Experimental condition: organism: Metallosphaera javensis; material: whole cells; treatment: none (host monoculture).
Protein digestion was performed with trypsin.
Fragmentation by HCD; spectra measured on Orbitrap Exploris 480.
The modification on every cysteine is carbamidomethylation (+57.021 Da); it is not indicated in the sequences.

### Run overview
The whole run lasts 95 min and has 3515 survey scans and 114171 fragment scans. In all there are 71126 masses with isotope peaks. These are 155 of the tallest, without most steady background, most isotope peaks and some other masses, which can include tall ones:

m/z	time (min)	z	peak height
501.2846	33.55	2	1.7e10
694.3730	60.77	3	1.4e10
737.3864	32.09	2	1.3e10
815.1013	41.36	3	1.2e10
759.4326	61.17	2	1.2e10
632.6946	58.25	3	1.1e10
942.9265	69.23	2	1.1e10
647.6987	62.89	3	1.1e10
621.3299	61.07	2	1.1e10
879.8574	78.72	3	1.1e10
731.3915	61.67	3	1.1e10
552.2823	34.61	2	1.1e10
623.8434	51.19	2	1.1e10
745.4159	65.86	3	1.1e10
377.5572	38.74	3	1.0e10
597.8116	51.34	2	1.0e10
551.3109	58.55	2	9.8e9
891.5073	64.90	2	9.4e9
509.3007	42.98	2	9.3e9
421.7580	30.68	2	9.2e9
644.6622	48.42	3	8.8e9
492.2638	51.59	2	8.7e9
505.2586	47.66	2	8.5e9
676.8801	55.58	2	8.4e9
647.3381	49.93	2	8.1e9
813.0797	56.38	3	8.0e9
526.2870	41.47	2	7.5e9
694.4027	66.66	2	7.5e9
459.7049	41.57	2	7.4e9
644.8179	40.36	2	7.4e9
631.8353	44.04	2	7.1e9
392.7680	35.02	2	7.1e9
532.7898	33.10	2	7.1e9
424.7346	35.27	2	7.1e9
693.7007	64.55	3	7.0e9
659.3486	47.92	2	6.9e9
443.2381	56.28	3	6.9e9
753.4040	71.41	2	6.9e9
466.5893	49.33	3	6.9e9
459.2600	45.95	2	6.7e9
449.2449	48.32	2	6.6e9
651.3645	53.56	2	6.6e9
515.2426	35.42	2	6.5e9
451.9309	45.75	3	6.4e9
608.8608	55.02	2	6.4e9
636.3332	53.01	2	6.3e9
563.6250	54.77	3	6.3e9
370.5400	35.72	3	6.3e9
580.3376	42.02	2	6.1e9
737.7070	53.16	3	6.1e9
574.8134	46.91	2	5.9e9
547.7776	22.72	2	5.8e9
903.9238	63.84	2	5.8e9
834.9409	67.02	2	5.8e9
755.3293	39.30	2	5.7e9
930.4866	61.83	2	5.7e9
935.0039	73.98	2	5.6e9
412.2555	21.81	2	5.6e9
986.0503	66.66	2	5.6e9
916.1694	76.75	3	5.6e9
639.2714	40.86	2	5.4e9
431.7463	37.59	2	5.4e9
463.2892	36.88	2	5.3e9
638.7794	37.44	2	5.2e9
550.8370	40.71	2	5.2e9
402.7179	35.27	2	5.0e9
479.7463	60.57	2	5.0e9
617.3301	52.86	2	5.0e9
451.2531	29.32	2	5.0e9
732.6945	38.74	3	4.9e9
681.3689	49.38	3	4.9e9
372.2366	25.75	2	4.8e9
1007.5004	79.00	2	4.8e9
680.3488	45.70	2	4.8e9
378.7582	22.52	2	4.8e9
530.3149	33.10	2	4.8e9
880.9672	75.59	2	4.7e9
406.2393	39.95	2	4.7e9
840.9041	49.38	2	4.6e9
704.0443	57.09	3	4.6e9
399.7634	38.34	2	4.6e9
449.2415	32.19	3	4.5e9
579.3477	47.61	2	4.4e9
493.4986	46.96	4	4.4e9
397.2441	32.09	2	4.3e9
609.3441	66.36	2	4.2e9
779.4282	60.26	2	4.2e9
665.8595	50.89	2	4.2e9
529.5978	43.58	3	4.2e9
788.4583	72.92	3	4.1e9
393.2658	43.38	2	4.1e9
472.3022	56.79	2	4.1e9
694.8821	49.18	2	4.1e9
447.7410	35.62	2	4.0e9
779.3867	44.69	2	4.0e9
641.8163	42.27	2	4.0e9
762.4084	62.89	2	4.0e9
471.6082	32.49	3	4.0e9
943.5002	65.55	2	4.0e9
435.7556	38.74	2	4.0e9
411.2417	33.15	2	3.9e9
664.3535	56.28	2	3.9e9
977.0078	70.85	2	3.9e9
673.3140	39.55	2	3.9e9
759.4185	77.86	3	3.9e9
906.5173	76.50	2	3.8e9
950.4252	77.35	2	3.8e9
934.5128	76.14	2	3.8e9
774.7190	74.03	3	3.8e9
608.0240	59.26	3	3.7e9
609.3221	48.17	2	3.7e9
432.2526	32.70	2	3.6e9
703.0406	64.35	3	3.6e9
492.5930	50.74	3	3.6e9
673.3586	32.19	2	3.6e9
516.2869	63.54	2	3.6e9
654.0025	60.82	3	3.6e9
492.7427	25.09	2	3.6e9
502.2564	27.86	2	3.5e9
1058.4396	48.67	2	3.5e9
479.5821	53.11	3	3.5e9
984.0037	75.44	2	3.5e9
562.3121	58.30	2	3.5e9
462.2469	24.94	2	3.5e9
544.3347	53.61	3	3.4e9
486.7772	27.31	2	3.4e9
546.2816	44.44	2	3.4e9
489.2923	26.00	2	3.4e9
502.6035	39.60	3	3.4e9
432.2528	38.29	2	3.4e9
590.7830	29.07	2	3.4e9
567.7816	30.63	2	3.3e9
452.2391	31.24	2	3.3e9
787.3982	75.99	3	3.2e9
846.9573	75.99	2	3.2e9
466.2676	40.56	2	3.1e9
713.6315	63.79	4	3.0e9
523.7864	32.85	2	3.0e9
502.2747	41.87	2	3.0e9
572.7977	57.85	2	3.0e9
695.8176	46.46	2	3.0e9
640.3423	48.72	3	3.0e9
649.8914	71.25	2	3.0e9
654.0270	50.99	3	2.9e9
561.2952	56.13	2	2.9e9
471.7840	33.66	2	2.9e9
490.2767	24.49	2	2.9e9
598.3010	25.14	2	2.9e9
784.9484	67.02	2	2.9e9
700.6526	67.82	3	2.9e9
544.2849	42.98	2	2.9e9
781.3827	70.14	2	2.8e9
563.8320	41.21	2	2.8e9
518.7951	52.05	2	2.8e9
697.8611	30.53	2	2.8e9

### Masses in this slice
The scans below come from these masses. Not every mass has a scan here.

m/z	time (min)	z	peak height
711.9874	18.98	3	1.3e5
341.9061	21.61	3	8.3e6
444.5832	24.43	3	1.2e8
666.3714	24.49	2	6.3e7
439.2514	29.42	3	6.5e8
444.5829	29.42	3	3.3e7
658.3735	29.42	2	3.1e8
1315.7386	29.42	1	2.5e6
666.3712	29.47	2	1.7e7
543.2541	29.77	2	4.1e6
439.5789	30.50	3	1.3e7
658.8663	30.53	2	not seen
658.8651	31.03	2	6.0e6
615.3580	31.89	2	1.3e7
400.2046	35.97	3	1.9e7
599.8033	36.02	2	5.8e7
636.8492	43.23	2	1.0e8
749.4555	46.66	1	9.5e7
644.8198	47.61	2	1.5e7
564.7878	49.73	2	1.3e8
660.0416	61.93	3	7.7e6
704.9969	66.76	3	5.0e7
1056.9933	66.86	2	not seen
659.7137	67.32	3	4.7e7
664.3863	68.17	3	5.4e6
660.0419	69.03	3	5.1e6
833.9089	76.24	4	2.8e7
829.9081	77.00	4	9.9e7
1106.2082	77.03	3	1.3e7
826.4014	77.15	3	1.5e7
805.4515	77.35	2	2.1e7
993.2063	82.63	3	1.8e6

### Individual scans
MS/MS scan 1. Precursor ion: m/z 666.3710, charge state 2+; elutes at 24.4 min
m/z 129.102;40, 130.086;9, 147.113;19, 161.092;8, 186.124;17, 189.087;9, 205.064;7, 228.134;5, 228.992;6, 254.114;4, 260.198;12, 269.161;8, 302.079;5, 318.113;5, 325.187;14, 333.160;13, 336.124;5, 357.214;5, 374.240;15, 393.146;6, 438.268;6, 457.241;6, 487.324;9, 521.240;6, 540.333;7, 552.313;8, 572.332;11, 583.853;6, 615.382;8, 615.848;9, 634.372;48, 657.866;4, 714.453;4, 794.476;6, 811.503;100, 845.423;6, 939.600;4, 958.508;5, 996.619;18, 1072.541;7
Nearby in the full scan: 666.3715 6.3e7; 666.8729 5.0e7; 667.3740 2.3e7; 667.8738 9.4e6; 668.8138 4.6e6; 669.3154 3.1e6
Potential peptides:
1. TSM[+15.9949]GKPVQINLK, probability 99%
Labelled peaks: 129.10 is y1-H2O+, 130.09 is y1-NH3+, 147.11 is y1+, 161.09 is a2+, 186.12 is internal GK, 189.09 is b2+, 205.06 is internal M[+15.9949]G, 228.13 is internal VQ, 260.20 is y2+, 318.11 is b3-H2O+, 325.19 is internal PVQ, 333.16 is internal M[+15.9949]GK, 336.12 is b3+, 357.21 is y3-NH3+, 374.24 is y3+, 393.15 is b4+, 457.24 is b5-CH4SO+, 487.32 is y4+, 521.24 is b5+, 540.33 is y10-CH4SO++, 552.31 is internal PVQIN, 572.33 is y10++, 583.85 is y11-CH4SO++, 615.38 is y5+, 615.85 is y11++, 634.37 is precursor-CH4SO++, 657.87 is precursor-NH3++, 714.45 is y6+, 794.48 is y7-NH3+, 811.50 is y7+, 845.42 is b8+, 939.60 is y8+, 958.51 is b9+, 996.62 is y9+, 1072.54 is b10+

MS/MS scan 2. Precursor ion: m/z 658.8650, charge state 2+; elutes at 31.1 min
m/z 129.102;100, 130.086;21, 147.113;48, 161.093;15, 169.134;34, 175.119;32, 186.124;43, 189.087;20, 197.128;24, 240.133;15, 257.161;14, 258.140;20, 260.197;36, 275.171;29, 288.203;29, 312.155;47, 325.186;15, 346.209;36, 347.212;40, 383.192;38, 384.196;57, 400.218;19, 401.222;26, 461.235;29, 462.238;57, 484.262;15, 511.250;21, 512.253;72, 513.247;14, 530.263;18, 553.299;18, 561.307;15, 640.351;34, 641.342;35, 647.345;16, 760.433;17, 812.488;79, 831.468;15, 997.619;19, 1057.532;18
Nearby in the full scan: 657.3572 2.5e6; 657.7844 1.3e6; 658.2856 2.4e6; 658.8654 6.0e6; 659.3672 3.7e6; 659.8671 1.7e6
Compared with scan 1, this peptide measures about 15.01 Da lighter. Recurring here: scan 1's b2+, y1+ and y2+. Moved by the same mass: scan 1's b10+ to 1057.53.
Potential peptides:
1. TSMGKPVQIN[+0.9840]LK, probability 65%
2. TSMGKPVQ[+0.9840]INLK, probability 20%
3. something unlisted, probability 15%
Positional isomers that this scan does not fully resolve.
Labelled peaks for the leading candidate: 129.10 is y1-H2O+, 130.09 is y1-NH3+, 147.11 is y1+, 161.09 is a2+, 189.09 is b2+, 260.20 is y2+, 325.19 is internal PVQ, 553.30 is internal PVQIN[+0.9840], 812.49 is y7+, 1057.53 is b10+

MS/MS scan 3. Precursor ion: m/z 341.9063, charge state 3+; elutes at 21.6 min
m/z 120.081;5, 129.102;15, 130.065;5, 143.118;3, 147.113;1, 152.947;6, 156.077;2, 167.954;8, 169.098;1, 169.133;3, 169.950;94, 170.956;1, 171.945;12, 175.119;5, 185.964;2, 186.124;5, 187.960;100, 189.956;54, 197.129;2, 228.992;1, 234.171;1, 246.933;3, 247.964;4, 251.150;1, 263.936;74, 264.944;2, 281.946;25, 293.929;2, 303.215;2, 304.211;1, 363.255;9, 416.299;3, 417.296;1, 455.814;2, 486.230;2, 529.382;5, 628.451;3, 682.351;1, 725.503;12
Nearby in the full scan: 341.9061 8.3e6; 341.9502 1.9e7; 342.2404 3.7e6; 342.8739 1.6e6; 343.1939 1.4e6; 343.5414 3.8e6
Potential peptides:
1. LGKPVLLKR, probability 90%
Labelled peaks: 143.12 is a2+, 175.12 is y1+, 303.22 is y2+, 304.21 is y8+++, 363.26 is y6++, 416.30 is y3+, 455.81 is y8++, 529.38 is y4+, 628.45 is y5+, 725.50 is y6+

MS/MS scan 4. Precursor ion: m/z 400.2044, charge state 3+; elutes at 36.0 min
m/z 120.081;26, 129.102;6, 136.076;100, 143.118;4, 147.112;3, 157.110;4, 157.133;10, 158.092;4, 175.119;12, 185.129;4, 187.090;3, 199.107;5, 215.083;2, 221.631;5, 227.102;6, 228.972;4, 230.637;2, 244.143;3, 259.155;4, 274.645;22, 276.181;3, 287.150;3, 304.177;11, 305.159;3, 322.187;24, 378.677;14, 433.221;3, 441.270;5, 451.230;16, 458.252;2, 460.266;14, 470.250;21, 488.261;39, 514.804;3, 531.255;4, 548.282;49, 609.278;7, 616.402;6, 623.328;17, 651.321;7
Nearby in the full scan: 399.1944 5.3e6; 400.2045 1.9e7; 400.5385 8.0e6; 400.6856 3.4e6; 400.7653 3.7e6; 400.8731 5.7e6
Potential peptides:
1. RFPSYPEFR, probability 99%
Labelled peaks: 120.08 is Imm-F, 136.08 is Imm-Y, 157.11 is y1-H2O+, 158.09 is y1-NH3+, 175.12 is y1+, 199.11 is internal PE-CO, 227.10 is internal PE, 274.65 is y4++, 276.18 is a2+, 287.15 is b2-NH3+, 304.18 is b2+, 305.16 is y2-NH3+, 322.19 is y2+, 433.22 is y3-H2O+, 451.23 is y3+, 460.27 is a4+, 470.25 is b4-H2O+, 488.26 is b4+, 531.26 is y4-NH3+, 548.28 is y4+, 623.33 is a5+, 651.32 is b5+

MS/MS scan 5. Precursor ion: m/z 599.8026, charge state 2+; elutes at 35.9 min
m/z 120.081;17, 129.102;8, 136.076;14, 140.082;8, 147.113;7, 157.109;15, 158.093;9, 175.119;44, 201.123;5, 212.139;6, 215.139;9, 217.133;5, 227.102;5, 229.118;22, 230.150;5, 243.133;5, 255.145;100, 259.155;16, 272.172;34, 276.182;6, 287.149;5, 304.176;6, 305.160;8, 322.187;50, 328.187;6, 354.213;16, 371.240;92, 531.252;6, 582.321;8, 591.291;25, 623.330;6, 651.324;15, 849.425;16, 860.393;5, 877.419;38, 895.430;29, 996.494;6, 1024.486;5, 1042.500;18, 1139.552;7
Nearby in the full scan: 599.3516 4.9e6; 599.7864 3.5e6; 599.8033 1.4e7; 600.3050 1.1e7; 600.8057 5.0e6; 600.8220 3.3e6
Same neutral mass as scan 4, at another charge and at about the same time. Shared peaks include scan 4's b2+, b5+, y1+ and y2+.
Potential peptides:
1. RFPSYPEFR, probability 99%
Labelled peaks: 120.08 is Imm-F, 136.08 is Imm-Y, 157.11 is y1-H2O+, 158.09 is y1-NH3+, 175.12 is y1+, 227.10 is internal PE, 276.18 is a2+, 287.15 is b2-NH3+, 304.18 is b2+, 305.16 is y2-NH3+, 322.19 is y2+, 531.25 is y4-NH3+, 591.29 is precursor-NH3++, 623.33 is a5+, 651.32 is b5+, 849.43 is a7+, 860.39 is b7-NH3+, 877.42 is b7+, 895.43 is y7+, 996.49 is a8+, 1024.49 is b8+, 1042.50 is y8+

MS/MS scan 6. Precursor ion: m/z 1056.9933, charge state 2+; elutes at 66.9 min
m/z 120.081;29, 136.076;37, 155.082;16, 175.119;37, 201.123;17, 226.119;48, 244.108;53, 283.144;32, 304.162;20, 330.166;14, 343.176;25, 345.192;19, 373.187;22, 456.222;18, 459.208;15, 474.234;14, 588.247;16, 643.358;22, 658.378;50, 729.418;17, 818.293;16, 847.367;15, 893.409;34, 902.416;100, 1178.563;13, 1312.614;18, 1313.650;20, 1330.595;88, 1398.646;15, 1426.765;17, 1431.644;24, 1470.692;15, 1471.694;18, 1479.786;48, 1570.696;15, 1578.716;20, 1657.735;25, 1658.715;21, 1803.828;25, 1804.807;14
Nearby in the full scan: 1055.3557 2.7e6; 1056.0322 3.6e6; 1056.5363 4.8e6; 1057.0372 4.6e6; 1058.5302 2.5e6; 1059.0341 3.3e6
Potential peptides:
1. GWVVSGEGYAFLGHFSDER, probability 90%
Labelled peaks: 120.08 is Imm-F, 136.08 is Imm-Y, 175.12 is y1+, 244.11 is b2+, 304.16 is y2+, 343.18 is b3+, 847.37 is y7+, 1178.56 is y10+, 1398.65 is y12+

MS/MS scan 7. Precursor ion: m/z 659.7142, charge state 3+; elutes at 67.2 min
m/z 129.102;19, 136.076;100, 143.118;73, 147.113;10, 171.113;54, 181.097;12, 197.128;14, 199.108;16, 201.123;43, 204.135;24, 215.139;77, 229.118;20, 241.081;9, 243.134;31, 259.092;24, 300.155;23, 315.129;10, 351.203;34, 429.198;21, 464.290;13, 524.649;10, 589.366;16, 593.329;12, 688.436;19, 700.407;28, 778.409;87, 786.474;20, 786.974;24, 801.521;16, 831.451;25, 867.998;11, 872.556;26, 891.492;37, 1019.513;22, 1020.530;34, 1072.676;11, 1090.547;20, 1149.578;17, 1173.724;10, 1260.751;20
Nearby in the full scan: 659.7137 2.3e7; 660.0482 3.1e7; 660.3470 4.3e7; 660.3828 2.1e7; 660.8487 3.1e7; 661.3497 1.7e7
Potential peptides:
1. EIYPTLSTSLALVNSLKK, probability 99%
Labelled peaks: 129.10 is y1-H2O+, 136.08 is Imm-Y, 147.11 is y1+, 215.14 is a2+, 243.13 is b2+, 524.65 is y15+++, 589.37 is y5+, 688.44 is y6+, 786.47 is y15++, 786.97 is y15++ isotope, 801.52 is y7+, 868.00 is y16++, 872.56 is y8+, 1072.68 is y10+, 1173.72 is y11+, 1260.75 is y12+

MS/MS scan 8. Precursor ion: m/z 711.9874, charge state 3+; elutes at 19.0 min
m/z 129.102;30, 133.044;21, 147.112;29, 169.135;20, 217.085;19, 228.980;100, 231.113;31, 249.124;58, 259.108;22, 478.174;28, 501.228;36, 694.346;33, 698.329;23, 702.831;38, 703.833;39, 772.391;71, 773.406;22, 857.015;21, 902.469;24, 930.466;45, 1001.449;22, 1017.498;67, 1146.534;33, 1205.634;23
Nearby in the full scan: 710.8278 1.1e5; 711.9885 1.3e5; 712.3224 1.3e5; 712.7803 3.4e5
Potential peptides: not identified

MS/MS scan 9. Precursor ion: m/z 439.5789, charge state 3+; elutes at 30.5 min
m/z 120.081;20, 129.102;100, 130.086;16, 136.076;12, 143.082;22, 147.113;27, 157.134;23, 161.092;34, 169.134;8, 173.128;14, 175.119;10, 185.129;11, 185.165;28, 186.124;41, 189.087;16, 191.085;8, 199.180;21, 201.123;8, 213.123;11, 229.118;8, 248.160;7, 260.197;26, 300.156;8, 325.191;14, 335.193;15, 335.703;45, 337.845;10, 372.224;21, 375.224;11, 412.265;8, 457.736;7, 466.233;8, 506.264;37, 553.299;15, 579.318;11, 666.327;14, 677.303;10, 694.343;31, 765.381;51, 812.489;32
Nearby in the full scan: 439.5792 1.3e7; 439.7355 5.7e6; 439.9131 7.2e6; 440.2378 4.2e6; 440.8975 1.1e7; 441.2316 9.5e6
Compared with scan 1, the neutral mass is about 15.01 Da lighter. The peaks in common include scan 1's b2+, y1+ and y2+.
Potential peptides:
1. TSMGKPVQIN[+0.9840]LK, probability 80%
2. something unlisted, probability 20%
Labelled peaks: 129.10 is y1-H2O+, 130.09 is y1-NH3+, 147.11 is y1+, 161.09 is a2+, 189.09 is b2+, 260.20 is y2+, 375.22 is y3+, 812.49 is y7+

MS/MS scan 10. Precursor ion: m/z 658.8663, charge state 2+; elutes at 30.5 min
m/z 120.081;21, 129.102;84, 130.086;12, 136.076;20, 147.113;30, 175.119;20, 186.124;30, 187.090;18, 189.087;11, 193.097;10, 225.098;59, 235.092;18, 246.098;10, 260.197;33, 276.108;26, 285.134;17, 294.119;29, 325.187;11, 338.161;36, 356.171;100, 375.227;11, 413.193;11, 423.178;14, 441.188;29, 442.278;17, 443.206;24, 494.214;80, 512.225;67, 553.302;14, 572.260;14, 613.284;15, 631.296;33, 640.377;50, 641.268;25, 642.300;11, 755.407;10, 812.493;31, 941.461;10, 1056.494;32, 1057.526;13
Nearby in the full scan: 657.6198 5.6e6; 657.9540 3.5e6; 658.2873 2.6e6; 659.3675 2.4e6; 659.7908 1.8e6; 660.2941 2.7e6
Compared with scan 1, this peptide measures about 15.01 Da lighter. The peaks in common include that scan's b2+, y1+ and y2+. Moved by the same mass: that scan's b10+ to 1057.53.
Potential peptides:
1. TSMGKPVQIN[+0.9840]LK, probability 75%
2. TSMGKPVQ[+0.9840]INLK, probability 5%
3. something unlisted, probability 20%
Positional isomers that this scan does not fully resolve.
Labelled peaks for the leading candidate: 129.10 is y1-H2O+, 130.09 is y1-NH3+, 147.11 is y1+, 189.09 is b2+, 260.20 is y2+, 375.23 is y3+, 812.49 is y7+, 1057.53 is b10+

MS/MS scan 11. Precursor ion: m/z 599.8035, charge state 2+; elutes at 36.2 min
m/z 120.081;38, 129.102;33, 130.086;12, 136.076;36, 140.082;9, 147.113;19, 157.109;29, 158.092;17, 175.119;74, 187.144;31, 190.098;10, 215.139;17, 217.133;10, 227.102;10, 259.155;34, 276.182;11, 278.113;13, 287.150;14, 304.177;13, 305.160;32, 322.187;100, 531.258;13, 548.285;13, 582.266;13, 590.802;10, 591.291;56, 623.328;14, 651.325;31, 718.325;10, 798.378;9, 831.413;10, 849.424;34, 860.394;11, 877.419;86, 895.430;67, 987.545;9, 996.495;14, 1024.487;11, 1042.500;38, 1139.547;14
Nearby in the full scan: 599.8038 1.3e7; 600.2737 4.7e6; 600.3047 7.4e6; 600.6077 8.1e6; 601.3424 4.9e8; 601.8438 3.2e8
Same neutral mass as scan 4, in a different charge state and at about the same time. Recurring here: scan 4's b2+, b5+, y1+, y2+ and y4+.
Potential peptides:
1. RFPSYPEFR, probability 99%
Labelled peaks: 120.08 is Imm-F, 136.08 is Imm-Y, 157.11 is y1-H2O+, 158.09 is y1-NH3+, 175.12 is y1+, 227.10 is internal PE, 276.18 is a2+, 287.15 is b2-NH3+, 304.18 is b2+, 305.16 is y2-NH3+, 322.19 is y2+, 531.26 is y4-NH3+, 548.29 is y4+, 590.80 is precursor-H2O++, 591.29 is precursor-NH3++, 623.33 is a5+, 651.33 is b5+, 798.38 is y6+, 849.42 is a7+, 860.39 is b7-NH3+, 877.42 is b7+, 895.43 is y7+, 996.50 is a8+, 1024.49 is b8+, 1042.50 is y8+

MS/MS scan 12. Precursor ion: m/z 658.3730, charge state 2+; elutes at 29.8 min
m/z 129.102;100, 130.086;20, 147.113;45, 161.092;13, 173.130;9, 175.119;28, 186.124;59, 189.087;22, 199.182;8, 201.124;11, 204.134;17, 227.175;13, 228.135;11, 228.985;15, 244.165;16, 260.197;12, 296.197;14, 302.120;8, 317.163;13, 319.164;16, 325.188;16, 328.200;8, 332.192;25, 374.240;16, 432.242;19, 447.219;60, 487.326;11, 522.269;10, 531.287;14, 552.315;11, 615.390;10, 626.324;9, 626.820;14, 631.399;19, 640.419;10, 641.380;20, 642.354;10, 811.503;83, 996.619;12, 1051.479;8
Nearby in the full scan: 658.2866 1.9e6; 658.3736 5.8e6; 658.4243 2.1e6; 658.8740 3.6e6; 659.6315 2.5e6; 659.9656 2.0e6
Against scan 1, this peptide measures about 16.00 Da lighter. The peaks in common include that scan's b2+, y1+, y2+, y3+, y4+, y7+ and y9+.
Potential peptides:
1. TSMGKPVQINLK, probability 99%
Labelled peaks: 129.10 is y1-H2O+, 130.09 is y1-NH3+, 147.11 is y1+, 161.09 is a2+, 189.09 is b2+, 260.20 is y2+, 302.12 is b3-H2O+, 317.16 is internal MGK, 325.19 is internal PVQ, 374.24 is y3+, 487.33 is y4+, 552.32 is internal PVQIN, 811.50 is y7+, 996.62 is y9+

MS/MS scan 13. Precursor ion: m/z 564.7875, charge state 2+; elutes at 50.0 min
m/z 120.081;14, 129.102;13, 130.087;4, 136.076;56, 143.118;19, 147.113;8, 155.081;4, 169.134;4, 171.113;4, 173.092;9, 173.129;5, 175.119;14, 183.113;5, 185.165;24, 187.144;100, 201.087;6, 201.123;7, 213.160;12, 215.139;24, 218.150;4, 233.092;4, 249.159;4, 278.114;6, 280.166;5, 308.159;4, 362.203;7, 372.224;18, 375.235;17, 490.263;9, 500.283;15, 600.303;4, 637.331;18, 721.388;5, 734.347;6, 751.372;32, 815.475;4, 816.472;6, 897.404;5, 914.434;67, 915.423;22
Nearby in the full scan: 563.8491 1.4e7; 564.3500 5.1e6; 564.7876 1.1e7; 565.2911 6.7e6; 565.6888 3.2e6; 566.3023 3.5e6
Potential peptides:
1. TLYNFDLSR, probability 99%
Labelled peaks: 120.08 is Imm-F, 136.08 is Imm-Y, 173.13 is internal LS-CO, 175.12 is y1+, 183.11 is internal LS-H2O, 187.14 is a2+, 201.12 is internal LS, 215.14 is b2+, 278.11 is internal YN, 375.24 is y3+, 490.26 is y4+, 637.33 is y5+, 734.35 is y6-NH3+, 751.37 is y6+, 897.40 is y7-NH3+, 914.43 is y7+

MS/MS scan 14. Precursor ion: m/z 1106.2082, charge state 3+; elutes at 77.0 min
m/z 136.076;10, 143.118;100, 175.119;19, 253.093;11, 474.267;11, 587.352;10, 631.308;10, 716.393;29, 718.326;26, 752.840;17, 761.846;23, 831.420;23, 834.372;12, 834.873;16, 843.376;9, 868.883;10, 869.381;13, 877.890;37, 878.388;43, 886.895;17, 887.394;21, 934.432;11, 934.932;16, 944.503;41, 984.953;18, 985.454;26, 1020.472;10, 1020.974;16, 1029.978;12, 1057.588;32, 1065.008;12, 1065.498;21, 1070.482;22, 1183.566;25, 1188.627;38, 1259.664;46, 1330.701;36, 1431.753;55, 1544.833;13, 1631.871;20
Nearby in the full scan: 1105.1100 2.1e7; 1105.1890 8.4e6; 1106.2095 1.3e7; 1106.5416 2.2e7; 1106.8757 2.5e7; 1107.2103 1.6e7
Potential peptides: no confident match

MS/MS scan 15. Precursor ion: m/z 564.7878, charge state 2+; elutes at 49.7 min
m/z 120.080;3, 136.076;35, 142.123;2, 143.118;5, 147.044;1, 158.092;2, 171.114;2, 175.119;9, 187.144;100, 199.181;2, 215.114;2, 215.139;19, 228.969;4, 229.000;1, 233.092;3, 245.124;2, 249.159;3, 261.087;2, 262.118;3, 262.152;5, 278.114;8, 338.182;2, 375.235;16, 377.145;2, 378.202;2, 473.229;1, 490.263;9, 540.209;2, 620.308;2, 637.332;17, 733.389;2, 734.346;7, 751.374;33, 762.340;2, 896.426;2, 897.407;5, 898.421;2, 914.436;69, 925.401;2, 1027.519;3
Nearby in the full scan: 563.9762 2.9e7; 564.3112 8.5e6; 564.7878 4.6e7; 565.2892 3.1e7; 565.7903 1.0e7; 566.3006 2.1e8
Same precursor as scan 13 and at about the same time. Shared peaks include that scan's b2+, y1+, y3+, y4+, y5+, y6+ and y7+.
Potential peptides:
1. TLYNFDLSR, probability 99%
Labelled peaks: 120.08 is Imm-F, 136.08 is Imm-Y, 158.09 is y1-NH3+, 175.12 is y1+, 187.14 is a2+, 215.14 is b2+, 245.12 is y2-NH3+, 262.12 is internal NF, 262.15 is y2+, 278.11 is internal YN, 375.24 is y3+, 377.15 is internal NFD, 378.20 is b3+, 490.26 is y4+, 540.21 is internal YNFD, 620.31 is y5-NH3+, 637.33 is y5+, 734.35 is y6-NH3+, 751.37 is y6+, 896.43 is y7-H2O+, 897.41 is y7-NH3+, 914.44 is y7+, 1027.52 is y8+

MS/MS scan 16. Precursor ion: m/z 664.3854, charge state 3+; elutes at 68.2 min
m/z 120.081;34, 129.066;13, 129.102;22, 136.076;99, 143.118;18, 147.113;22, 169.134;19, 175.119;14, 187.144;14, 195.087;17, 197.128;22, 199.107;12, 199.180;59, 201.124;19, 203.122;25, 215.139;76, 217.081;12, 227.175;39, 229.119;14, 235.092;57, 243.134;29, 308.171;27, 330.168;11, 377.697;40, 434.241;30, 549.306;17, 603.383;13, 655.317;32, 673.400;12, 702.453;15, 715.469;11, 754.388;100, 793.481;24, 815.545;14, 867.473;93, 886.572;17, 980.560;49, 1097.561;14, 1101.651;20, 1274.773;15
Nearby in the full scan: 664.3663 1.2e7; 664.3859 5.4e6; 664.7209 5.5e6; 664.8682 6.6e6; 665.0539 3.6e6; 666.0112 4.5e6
Potential peptides:
1. EIYPTLSTSLALVNSLK[+14.0157]K, probability 35%
2. something unlisted, probability 65%
Labelled peaks: 129.10 is y1-H2O+, 136.08 is Imm-Y, 147.11 is y1+, 215.14 is a2+, 243.13 is b2+, 603.38 is y5+, 702.45 is y6+, 793.48 is y15++, 815.55 is y7+, 886.57 is y8+, 1274.77 is y12+

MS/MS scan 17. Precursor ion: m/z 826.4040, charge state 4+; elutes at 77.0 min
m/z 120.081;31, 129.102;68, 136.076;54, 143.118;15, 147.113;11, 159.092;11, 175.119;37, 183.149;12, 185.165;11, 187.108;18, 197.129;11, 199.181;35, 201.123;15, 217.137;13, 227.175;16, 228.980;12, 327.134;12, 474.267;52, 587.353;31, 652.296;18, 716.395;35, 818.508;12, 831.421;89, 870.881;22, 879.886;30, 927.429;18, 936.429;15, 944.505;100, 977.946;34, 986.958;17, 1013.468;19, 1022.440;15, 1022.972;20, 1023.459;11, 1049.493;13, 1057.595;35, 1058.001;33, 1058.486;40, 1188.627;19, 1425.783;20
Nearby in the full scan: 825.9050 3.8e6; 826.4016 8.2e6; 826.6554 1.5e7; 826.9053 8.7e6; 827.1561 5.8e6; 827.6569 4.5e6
Potential peptides: no reliable match

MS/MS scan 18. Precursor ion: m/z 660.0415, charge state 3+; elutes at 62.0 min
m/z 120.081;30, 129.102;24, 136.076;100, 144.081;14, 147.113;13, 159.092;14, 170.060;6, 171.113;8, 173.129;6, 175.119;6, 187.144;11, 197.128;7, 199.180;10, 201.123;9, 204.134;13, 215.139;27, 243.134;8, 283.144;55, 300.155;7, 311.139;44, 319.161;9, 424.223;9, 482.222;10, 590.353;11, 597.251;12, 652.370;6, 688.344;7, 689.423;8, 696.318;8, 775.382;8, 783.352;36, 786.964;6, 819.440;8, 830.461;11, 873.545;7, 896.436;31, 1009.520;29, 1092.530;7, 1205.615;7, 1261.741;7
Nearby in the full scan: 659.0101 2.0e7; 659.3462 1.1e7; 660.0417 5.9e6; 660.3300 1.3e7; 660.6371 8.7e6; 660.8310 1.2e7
Relative to scan 7, the neutral mass is about 0.98 Da heavier. Recurring here: scan 7's b2+ and y1+. Shifted by that mass, divided by the ion's charge: that scan's y5+ to 590.35, y6+ to 689.42, y8+ to 873.55, y12+ to 1261.74, y15++ to 786.96.
Potential peptides:
1. EIYPTLSTSLALVN[+0.9840]SLKK, probability 85%
2. something unlisted, probability 15%
Labelled peaks: 129.10 is y1-H2O+, 136.08 is Imm-Y, 147.11 is y1+, 215.14 is a2+, 243.13 is b2+, 590.35 is y5+, 689.42 is y6+, 786.96 is y15++, 873.55 is y8+, 1261.74 is y12+

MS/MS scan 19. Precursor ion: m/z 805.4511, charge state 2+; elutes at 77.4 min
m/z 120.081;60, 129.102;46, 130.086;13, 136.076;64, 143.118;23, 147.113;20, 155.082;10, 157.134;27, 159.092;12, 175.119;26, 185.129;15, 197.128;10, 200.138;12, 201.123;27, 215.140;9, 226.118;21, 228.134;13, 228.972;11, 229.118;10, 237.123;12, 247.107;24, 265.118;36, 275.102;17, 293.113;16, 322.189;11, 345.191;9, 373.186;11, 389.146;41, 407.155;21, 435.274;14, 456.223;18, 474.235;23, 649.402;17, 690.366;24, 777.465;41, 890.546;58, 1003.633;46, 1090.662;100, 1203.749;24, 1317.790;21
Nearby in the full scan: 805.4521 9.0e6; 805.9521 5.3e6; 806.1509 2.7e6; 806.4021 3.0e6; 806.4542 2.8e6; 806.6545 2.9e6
Potential peptides:
1. EYNLSLLQTILFR, probability 99%
Labelled peaks: 120.08 is Imm-F, 136.08 is Imm-Y, 175.12 is y1+, 197.13 is internal TI-H2O, 200.14 is internal NL-CO, 201.12 is internal LS, 215.14 is internal TI, 228.13 is internal NL, 265.12 is a2+, 275.10 is b2-H2O+, 293.11 is b2+, 322.19 is y2+, 389.15 is b3-H2O+, 407.16 is b3+, 435.27 is y3+, 649.40 is y5+, 777.47 is y6+, 890.55 is y7+, 1003.63 is y8+, 1090.66 is y9+, 1203.75 is y10+, 1317.79 is y11+

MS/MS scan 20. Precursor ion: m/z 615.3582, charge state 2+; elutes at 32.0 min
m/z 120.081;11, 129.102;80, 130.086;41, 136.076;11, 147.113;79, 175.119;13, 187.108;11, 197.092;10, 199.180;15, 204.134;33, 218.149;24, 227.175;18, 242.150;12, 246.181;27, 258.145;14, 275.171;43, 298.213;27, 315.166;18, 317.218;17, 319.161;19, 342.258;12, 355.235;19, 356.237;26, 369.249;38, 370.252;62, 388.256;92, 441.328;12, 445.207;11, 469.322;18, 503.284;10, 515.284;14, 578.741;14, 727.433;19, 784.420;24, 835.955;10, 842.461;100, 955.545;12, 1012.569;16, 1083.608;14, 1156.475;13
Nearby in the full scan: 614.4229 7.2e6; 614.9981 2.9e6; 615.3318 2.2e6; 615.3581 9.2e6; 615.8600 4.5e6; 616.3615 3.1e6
Potential peptides: unidentified

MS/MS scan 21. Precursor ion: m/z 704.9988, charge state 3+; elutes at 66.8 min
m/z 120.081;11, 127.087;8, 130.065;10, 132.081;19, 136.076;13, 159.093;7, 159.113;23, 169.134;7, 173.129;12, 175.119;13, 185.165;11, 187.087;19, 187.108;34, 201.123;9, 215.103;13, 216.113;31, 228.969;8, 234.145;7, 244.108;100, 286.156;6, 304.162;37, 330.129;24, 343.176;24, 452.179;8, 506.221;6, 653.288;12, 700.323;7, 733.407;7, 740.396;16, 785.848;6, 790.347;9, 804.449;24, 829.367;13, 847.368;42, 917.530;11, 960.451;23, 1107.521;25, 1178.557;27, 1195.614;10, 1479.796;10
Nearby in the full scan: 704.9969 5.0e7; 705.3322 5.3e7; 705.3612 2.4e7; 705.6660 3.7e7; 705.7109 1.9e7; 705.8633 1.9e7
Same neutral mass as scan 6, at another charge and at about the same time. Shared peaks include that scan's b2+, b3+, y1+, y2+, y7+ and y10+.
Potential peptides:
1. GWVVSGEGYAFLGHFSDER, probability 99%
Labelled peaks: 120.08 is Imm-F, 136.08 is Imm-Y, 159.09 is Imm-W, 159.11 is internal VS-CO, 175.12 is y1+, 187.11 is internal VS, 216.11 is a2+, 244.11 is b2+, 286.16 is internal WV, 304.16 is y2+, 343.18 is b3+, 506.22 is y4+, 653.29 is y5+, 790.35 is y6+, 847.37 is y7+, 960.45 is y8+, 1107.52 is y9+, 1178.56 is y10+
Looks chimeric with: DVDYIASELGISK, 2+, precursor 705.36. Ions: 215.10 is b2+, 234.15 is y2+, 330.13 is b3+, 733.41 is y7+, 804.45 is y8+, 917.53 is y9+, 1195.61 is y11+

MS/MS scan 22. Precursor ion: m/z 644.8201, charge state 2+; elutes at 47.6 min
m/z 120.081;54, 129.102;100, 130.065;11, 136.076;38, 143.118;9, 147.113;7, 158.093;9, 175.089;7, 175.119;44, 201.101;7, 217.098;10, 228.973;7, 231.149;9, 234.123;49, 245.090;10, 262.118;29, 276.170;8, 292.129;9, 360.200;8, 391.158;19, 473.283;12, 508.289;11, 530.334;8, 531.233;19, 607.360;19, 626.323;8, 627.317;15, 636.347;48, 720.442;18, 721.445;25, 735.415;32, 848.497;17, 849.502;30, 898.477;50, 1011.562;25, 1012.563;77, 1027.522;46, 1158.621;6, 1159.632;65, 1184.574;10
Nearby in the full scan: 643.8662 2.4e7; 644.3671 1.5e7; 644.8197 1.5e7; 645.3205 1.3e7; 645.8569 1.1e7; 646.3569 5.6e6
Potential peptides:
1. NFEYVYINAR, probability 99%
Labelled peaks: 120.08 is Imm-F, 136.08 is Imm-Y, 158.09 is y1-NH3+, 175.12 is y1+, 234.12 is a2+, 245.09 is b2-NH3+, 262.12 is b2+, 360.20 is y3+, 391.16 is b3+, 473.28 is y4+, 636.35 is y5+, 735.42 is y6+, 898.48 is y7+, 1027.52 is y8+

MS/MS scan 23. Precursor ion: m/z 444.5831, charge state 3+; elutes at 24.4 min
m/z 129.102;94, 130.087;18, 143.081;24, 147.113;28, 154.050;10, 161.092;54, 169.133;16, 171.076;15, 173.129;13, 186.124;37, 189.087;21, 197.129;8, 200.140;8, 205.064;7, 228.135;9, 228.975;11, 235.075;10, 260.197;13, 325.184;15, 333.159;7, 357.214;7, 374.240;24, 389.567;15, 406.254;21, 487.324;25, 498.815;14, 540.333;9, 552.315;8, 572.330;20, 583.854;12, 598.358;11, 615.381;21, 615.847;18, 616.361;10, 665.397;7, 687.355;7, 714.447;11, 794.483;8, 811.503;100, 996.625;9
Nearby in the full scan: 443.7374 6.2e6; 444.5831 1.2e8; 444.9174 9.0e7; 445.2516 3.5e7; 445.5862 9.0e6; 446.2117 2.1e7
Same neutral mass as scan 1, at another charge and at about the same time. Shared peaks include that scan's y3+, y4+, y5+, y6+, y7+, y9+, y10++ and y11++.
Potential peptides:
1. TSM[+15.9949]GKPVQINLK, probability 99%
Labelled peaks: 129.10 is y1-H2O+, 130.09 is y1-NH3+, 147.11 is y1+, 161.09 is a2+, 169.13 is internal PV-CO, 171.08 is b2-H2O+, 186.12 is internal GK, 189.09 is b2+, 197.13 is internal PV, 200.14 is internal VQ-CO, 205.06 is internal M[+15.9949]G, 228.14 is internal VQ, 235.08 is internal SM[+15.9949], 260.20 is y2+, 325.18 is internal PVQ, 333.16 is internal M[+15.9949]GK, 357.21 is y3-NH3+, 374.24 is y3+, 406.25 is y7++, 487.32 is y4+, 498.82 is y9++, 540.33 is y10-CH4SO++, 552.32 is internal PVQIN, 572.33 is y10++, 598.36 is y5-NH3+, 615.38 is y5+, 615.85 is y11++, 665.40 is internal PVQINL, 714.45 is y6+, 794.48 is y7-NH3+, 811.50 is y7+, 996.63 is y9+

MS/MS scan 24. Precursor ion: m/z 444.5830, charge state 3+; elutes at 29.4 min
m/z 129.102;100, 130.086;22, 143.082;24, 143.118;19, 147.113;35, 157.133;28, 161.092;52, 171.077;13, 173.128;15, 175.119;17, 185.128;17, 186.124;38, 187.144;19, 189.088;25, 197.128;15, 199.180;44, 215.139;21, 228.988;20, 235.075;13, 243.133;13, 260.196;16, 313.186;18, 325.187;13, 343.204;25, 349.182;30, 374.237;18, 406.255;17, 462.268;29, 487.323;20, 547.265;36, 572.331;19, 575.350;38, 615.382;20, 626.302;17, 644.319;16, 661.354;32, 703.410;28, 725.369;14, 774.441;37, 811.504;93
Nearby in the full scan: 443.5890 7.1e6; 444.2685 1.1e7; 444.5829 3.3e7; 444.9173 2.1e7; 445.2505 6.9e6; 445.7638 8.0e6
The same neutral mass as scan 1, in a different charge state, but 5 min later. The peaks in common include that scan's b2+, y1+, y2+, y3+, y4+, y5+, y7+ and y10++.
Potential peptides:
1. TSM[+15.9949]GKPVQINLK, probability 99%
Labelled peaks: 129.10 is y1-H2O+, 130.09 is y1-NH3+, 147.11 is y1+, 161.09 is a2+, 171.08 is b2-H2O+, 189.09 is b2+, 260.20 is y2+, 325.19 is internal PVQ, 374.24 is y3+, 406.26 is y7++, 487.32 is y4+, 572.33 is y10++, 615.38 is y5+, 811.50 is y7+

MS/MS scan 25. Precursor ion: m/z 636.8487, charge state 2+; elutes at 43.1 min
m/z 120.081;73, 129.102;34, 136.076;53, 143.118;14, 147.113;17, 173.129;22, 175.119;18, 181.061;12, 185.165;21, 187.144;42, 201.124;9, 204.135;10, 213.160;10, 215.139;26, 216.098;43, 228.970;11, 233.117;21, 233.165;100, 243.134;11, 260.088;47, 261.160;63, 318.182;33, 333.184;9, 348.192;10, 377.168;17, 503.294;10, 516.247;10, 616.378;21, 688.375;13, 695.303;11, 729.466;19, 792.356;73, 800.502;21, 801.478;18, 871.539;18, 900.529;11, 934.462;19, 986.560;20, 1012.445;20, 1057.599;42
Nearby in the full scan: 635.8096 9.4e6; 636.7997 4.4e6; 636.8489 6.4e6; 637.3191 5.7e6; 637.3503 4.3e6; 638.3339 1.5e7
Potential peptides:
1. SQADAAILAVSAR, probability 99%
Labelled peaks: 175.12 is y1+, 216.10 is b2+, 333.18 is y3+, 503.29 is y5+, 616.38 is y6+, 729.47 is y7+, 800.50 is y8+, 871.54 is y9+, 986.56 is y10+, 1057.60 is y11+

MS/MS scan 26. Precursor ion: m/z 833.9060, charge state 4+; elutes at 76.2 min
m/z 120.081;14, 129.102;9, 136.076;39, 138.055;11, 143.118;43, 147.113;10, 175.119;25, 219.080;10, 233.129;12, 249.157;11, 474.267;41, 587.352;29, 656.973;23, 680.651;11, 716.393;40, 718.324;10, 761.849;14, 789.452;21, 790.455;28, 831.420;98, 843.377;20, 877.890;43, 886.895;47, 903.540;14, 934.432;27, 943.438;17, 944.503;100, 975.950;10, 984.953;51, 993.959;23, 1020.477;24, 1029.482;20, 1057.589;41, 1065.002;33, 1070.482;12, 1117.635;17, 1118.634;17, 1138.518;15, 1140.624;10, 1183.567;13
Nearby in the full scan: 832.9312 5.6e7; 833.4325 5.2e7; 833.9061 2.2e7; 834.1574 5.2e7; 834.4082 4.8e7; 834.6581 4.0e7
Potential peptides: unidentified

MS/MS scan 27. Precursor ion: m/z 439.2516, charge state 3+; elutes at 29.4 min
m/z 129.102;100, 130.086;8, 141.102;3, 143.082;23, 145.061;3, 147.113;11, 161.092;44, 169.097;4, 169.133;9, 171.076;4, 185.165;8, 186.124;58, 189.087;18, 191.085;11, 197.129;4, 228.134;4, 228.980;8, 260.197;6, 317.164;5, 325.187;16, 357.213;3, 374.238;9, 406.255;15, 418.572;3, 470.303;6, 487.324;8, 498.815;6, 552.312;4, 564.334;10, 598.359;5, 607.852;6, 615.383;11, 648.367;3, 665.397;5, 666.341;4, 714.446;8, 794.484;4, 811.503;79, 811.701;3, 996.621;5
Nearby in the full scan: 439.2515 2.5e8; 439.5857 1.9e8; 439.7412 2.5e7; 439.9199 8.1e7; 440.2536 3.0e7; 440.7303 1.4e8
Same neutral mass as scan 12, at another charge and at about the same time. Shared peaks include that scan's b2+, y1+, y2+, y3+, y4+, y7+ and y9+.
Potential peptides:
1. TSMGKPVQINLK, probability 99%
Labelled peaks: 129.10 is y1-H2O+, 130.09 is y1-NH3+, 147.11 is y1+, 161.09 is a2+, 169.13 is internal PV-CO, 171.08 is b2-H2O+, 186.12 is internal GK, 189.09 is b2+, 197.13 is internal PV, 228.13 is internal VQ, 260.20 is y2+, 317.16 is internal MGK, 325.19 is internal PVQ, 357.21 is y3-NH3+, 374.24 is y3+, 406.26 is y7++, 470.30 is y8++, 487.32 is y4+, 498.82 is y9++, 552.31 is internal PVQIN, 564.33 is y10++, 598.36 is y5-NH3+, 607.85 is y11++, 615.38 is y5+, 665.40 is internal PVQINL, 714.45 is y6+, 794.48 is y7-NH3+, 811.50 is y7+, 996.62 is y9+

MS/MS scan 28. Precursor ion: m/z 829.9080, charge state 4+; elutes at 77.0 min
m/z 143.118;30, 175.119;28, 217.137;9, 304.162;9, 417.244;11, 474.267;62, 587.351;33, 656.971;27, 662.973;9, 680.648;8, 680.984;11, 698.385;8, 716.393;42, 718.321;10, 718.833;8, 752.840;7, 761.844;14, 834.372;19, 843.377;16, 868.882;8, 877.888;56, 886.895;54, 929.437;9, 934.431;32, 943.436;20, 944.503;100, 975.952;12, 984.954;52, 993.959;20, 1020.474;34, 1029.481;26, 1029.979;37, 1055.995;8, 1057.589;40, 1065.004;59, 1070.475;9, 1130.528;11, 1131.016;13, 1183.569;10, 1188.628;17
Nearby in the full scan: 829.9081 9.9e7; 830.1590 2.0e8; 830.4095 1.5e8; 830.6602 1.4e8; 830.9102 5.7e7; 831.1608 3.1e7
Potential peptides: none found

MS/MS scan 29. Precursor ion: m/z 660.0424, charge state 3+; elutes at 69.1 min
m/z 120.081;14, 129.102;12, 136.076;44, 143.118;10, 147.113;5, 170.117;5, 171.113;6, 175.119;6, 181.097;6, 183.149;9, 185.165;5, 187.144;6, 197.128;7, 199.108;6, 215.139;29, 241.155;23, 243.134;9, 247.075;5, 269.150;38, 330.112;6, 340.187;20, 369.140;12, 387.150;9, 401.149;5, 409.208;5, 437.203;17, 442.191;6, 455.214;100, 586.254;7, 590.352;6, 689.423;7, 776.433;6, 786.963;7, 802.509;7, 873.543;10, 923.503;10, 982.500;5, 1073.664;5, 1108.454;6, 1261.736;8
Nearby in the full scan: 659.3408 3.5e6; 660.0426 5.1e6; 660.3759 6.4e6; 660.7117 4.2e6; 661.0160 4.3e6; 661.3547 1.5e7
The same precursor as scan 18, but 7 min later. Shared peaks include that scan's b2+, y1+, y5+, y6+, y8+, y12+ and y15++.
Potential peptides:
1. EIYPTLSTSLALVN[+0.9840]SLKK, probability 95%
Labelled peaks: 129.10 is y1-H2O+, 136.08 is Imm-Y, 147.11 is y1+, 215.14 is a2+, 243.13 is b2+, 590.35 is y5+, 689.42 is y6+, 786.96 is y15++, 802.51 is y7+, 873.54 is y8+, 1073.66 is y10+, 1261.74 is y12+

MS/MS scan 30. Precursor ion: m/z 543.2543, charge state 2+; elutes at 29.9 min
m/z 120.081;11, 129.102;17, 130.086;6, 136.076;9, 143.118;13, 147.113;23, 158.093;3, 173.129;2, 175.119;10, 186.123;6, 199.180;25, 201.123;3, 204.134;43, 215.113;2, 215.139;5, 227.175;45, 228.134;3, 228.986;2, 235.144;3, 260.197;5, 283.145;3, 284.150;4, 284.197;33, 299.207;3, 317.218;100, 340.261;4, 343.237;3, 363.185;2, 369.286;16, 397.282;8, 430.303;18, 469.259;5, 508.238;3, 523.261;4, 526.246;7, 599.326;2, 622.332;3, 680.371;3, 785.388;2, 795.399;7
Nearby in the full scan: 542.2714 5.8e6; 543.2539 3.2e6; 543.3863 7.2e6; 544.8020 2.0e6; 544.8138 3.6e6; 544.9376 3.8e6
Potential peptides:
1. AGGDYVFNSR, probability 90%
Labelled peaks: 120.08 is Imm-F, 136.08 is Imm-Y, 158.09 is a3+, 175.12 is y1+, 523.26 is y4+, 622.33 is y5+, 785.39 is y6+

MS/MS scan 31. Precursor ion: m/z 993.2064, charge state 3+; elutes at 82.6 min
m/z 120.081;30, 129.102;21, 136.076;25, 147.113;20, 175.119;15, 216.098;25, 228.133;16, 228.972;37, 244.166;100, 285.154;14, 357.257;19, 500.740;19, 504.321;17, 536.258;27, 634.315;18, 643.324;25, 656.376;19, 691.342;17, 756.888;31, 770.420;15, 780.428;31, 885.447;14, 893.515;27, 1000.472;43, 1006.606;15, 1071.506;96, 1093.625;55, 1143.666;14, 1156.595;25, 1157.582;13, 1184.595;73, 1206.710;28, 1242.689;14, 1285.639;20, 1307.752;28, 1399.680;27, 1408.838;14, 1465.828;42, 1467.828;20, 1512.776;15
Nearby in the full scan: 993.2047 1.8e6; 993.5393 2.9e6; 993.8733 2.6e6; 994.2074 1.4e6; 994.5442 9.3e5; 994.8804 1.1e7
Potential peptides:
1. SLRDALNDDAITNLGTTLSLIFEFLPK, probability 90%
Labelled peaks: 120.08 is Imm-F, 129.10 is y1-H2O+, 147.11 is y1+, 216.10 is internal TN, 228.13 is internal LN, 244.17 is y2+, 285.15 is internal NLG, 500.74 is b9++, 504.32 is y4+, 536.26 is b10++, 634.32 is b12-H2O++, 643.32 is b12++, 656.38 is b6+, 691.34 is b13-H2O++, 756.89 is b14++, 770.42 is b7+, 780.43 is y6+, 885.45 is b8+, 893.52 is y7+, 1000.47 is b9+, 1006.61 is y8+, 1071.51 is b10+, 1093.63 is y9+, 1156.60 is a11+, 1184.60 is b11+, 1206.71 is y10+, 1285.64 is b12+, 1307.75 is y11+, 1399.68 is b13+, 1465.83 is y13+, 1512.78 is b14+

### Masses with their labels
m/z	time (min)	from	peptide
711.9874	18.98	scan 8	unassigned
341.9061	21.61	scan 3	LGKPVLLKR
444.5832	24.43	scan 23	TSM[+15.9949]GKPVQINLK
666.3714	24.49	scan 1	TSM[+15.9949]GKPVQINLK
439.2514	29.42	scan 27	TSMGKPVQINLK
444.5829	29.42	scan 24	TSM[+15.9949]GKPVQINLK
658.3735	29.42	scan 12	TSMGKPVQINLK
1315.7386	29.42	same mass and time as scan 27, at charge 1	TSMGKPVQINLK
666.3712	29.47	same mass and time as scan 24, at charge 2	TSM[+15.9949]GKPVQINLK
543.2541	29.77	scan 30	AGGDYVFNSR
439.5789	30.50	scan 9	TSMGKPVQIN[+0.9840]LK (uncertain)
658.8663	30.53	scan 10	TSMGKPVQIN[+0.9840]LK (uncertain)
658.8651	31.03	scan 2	TSMGKPVQIN[+0.9840]LK (site uncertain)
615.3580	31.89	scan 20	unassigned
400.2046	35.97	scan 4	RFPSYPEFR
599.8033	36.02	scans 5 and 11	RFPSYPEFR
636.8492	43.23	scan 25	SQADAAILAVSAR
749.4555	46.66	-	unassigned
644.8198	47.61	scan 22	NFEYVYINAR
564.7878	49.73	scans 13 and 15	TLYNFDLSR
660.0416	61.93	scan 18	EIYPTLSTSLALVN[+0.9840]SLKK
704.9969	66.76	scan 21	GWVVSGEGYAFLGHFSDER
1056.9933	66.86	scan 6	GWVVSGEGYAFLGHFSDER
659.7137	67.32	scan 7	EIYPTLSTSLALVNSLKK
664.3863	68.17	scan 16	EIYPTLSTSLALVNSLK[+14.0157]K (only a guess)
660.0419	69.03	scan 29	EIYPTLSTSLALVN[+0.9840]SLKK
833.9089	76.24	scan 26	unassigned
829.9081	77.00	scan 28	unassigned
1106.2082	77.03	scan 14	unassigned
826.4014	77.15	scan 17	unassigned
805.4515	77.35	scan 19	EYNLSLLQTILFR
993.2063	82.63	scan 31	SLRDALNDDAITNLGTTLSLIFEFLPK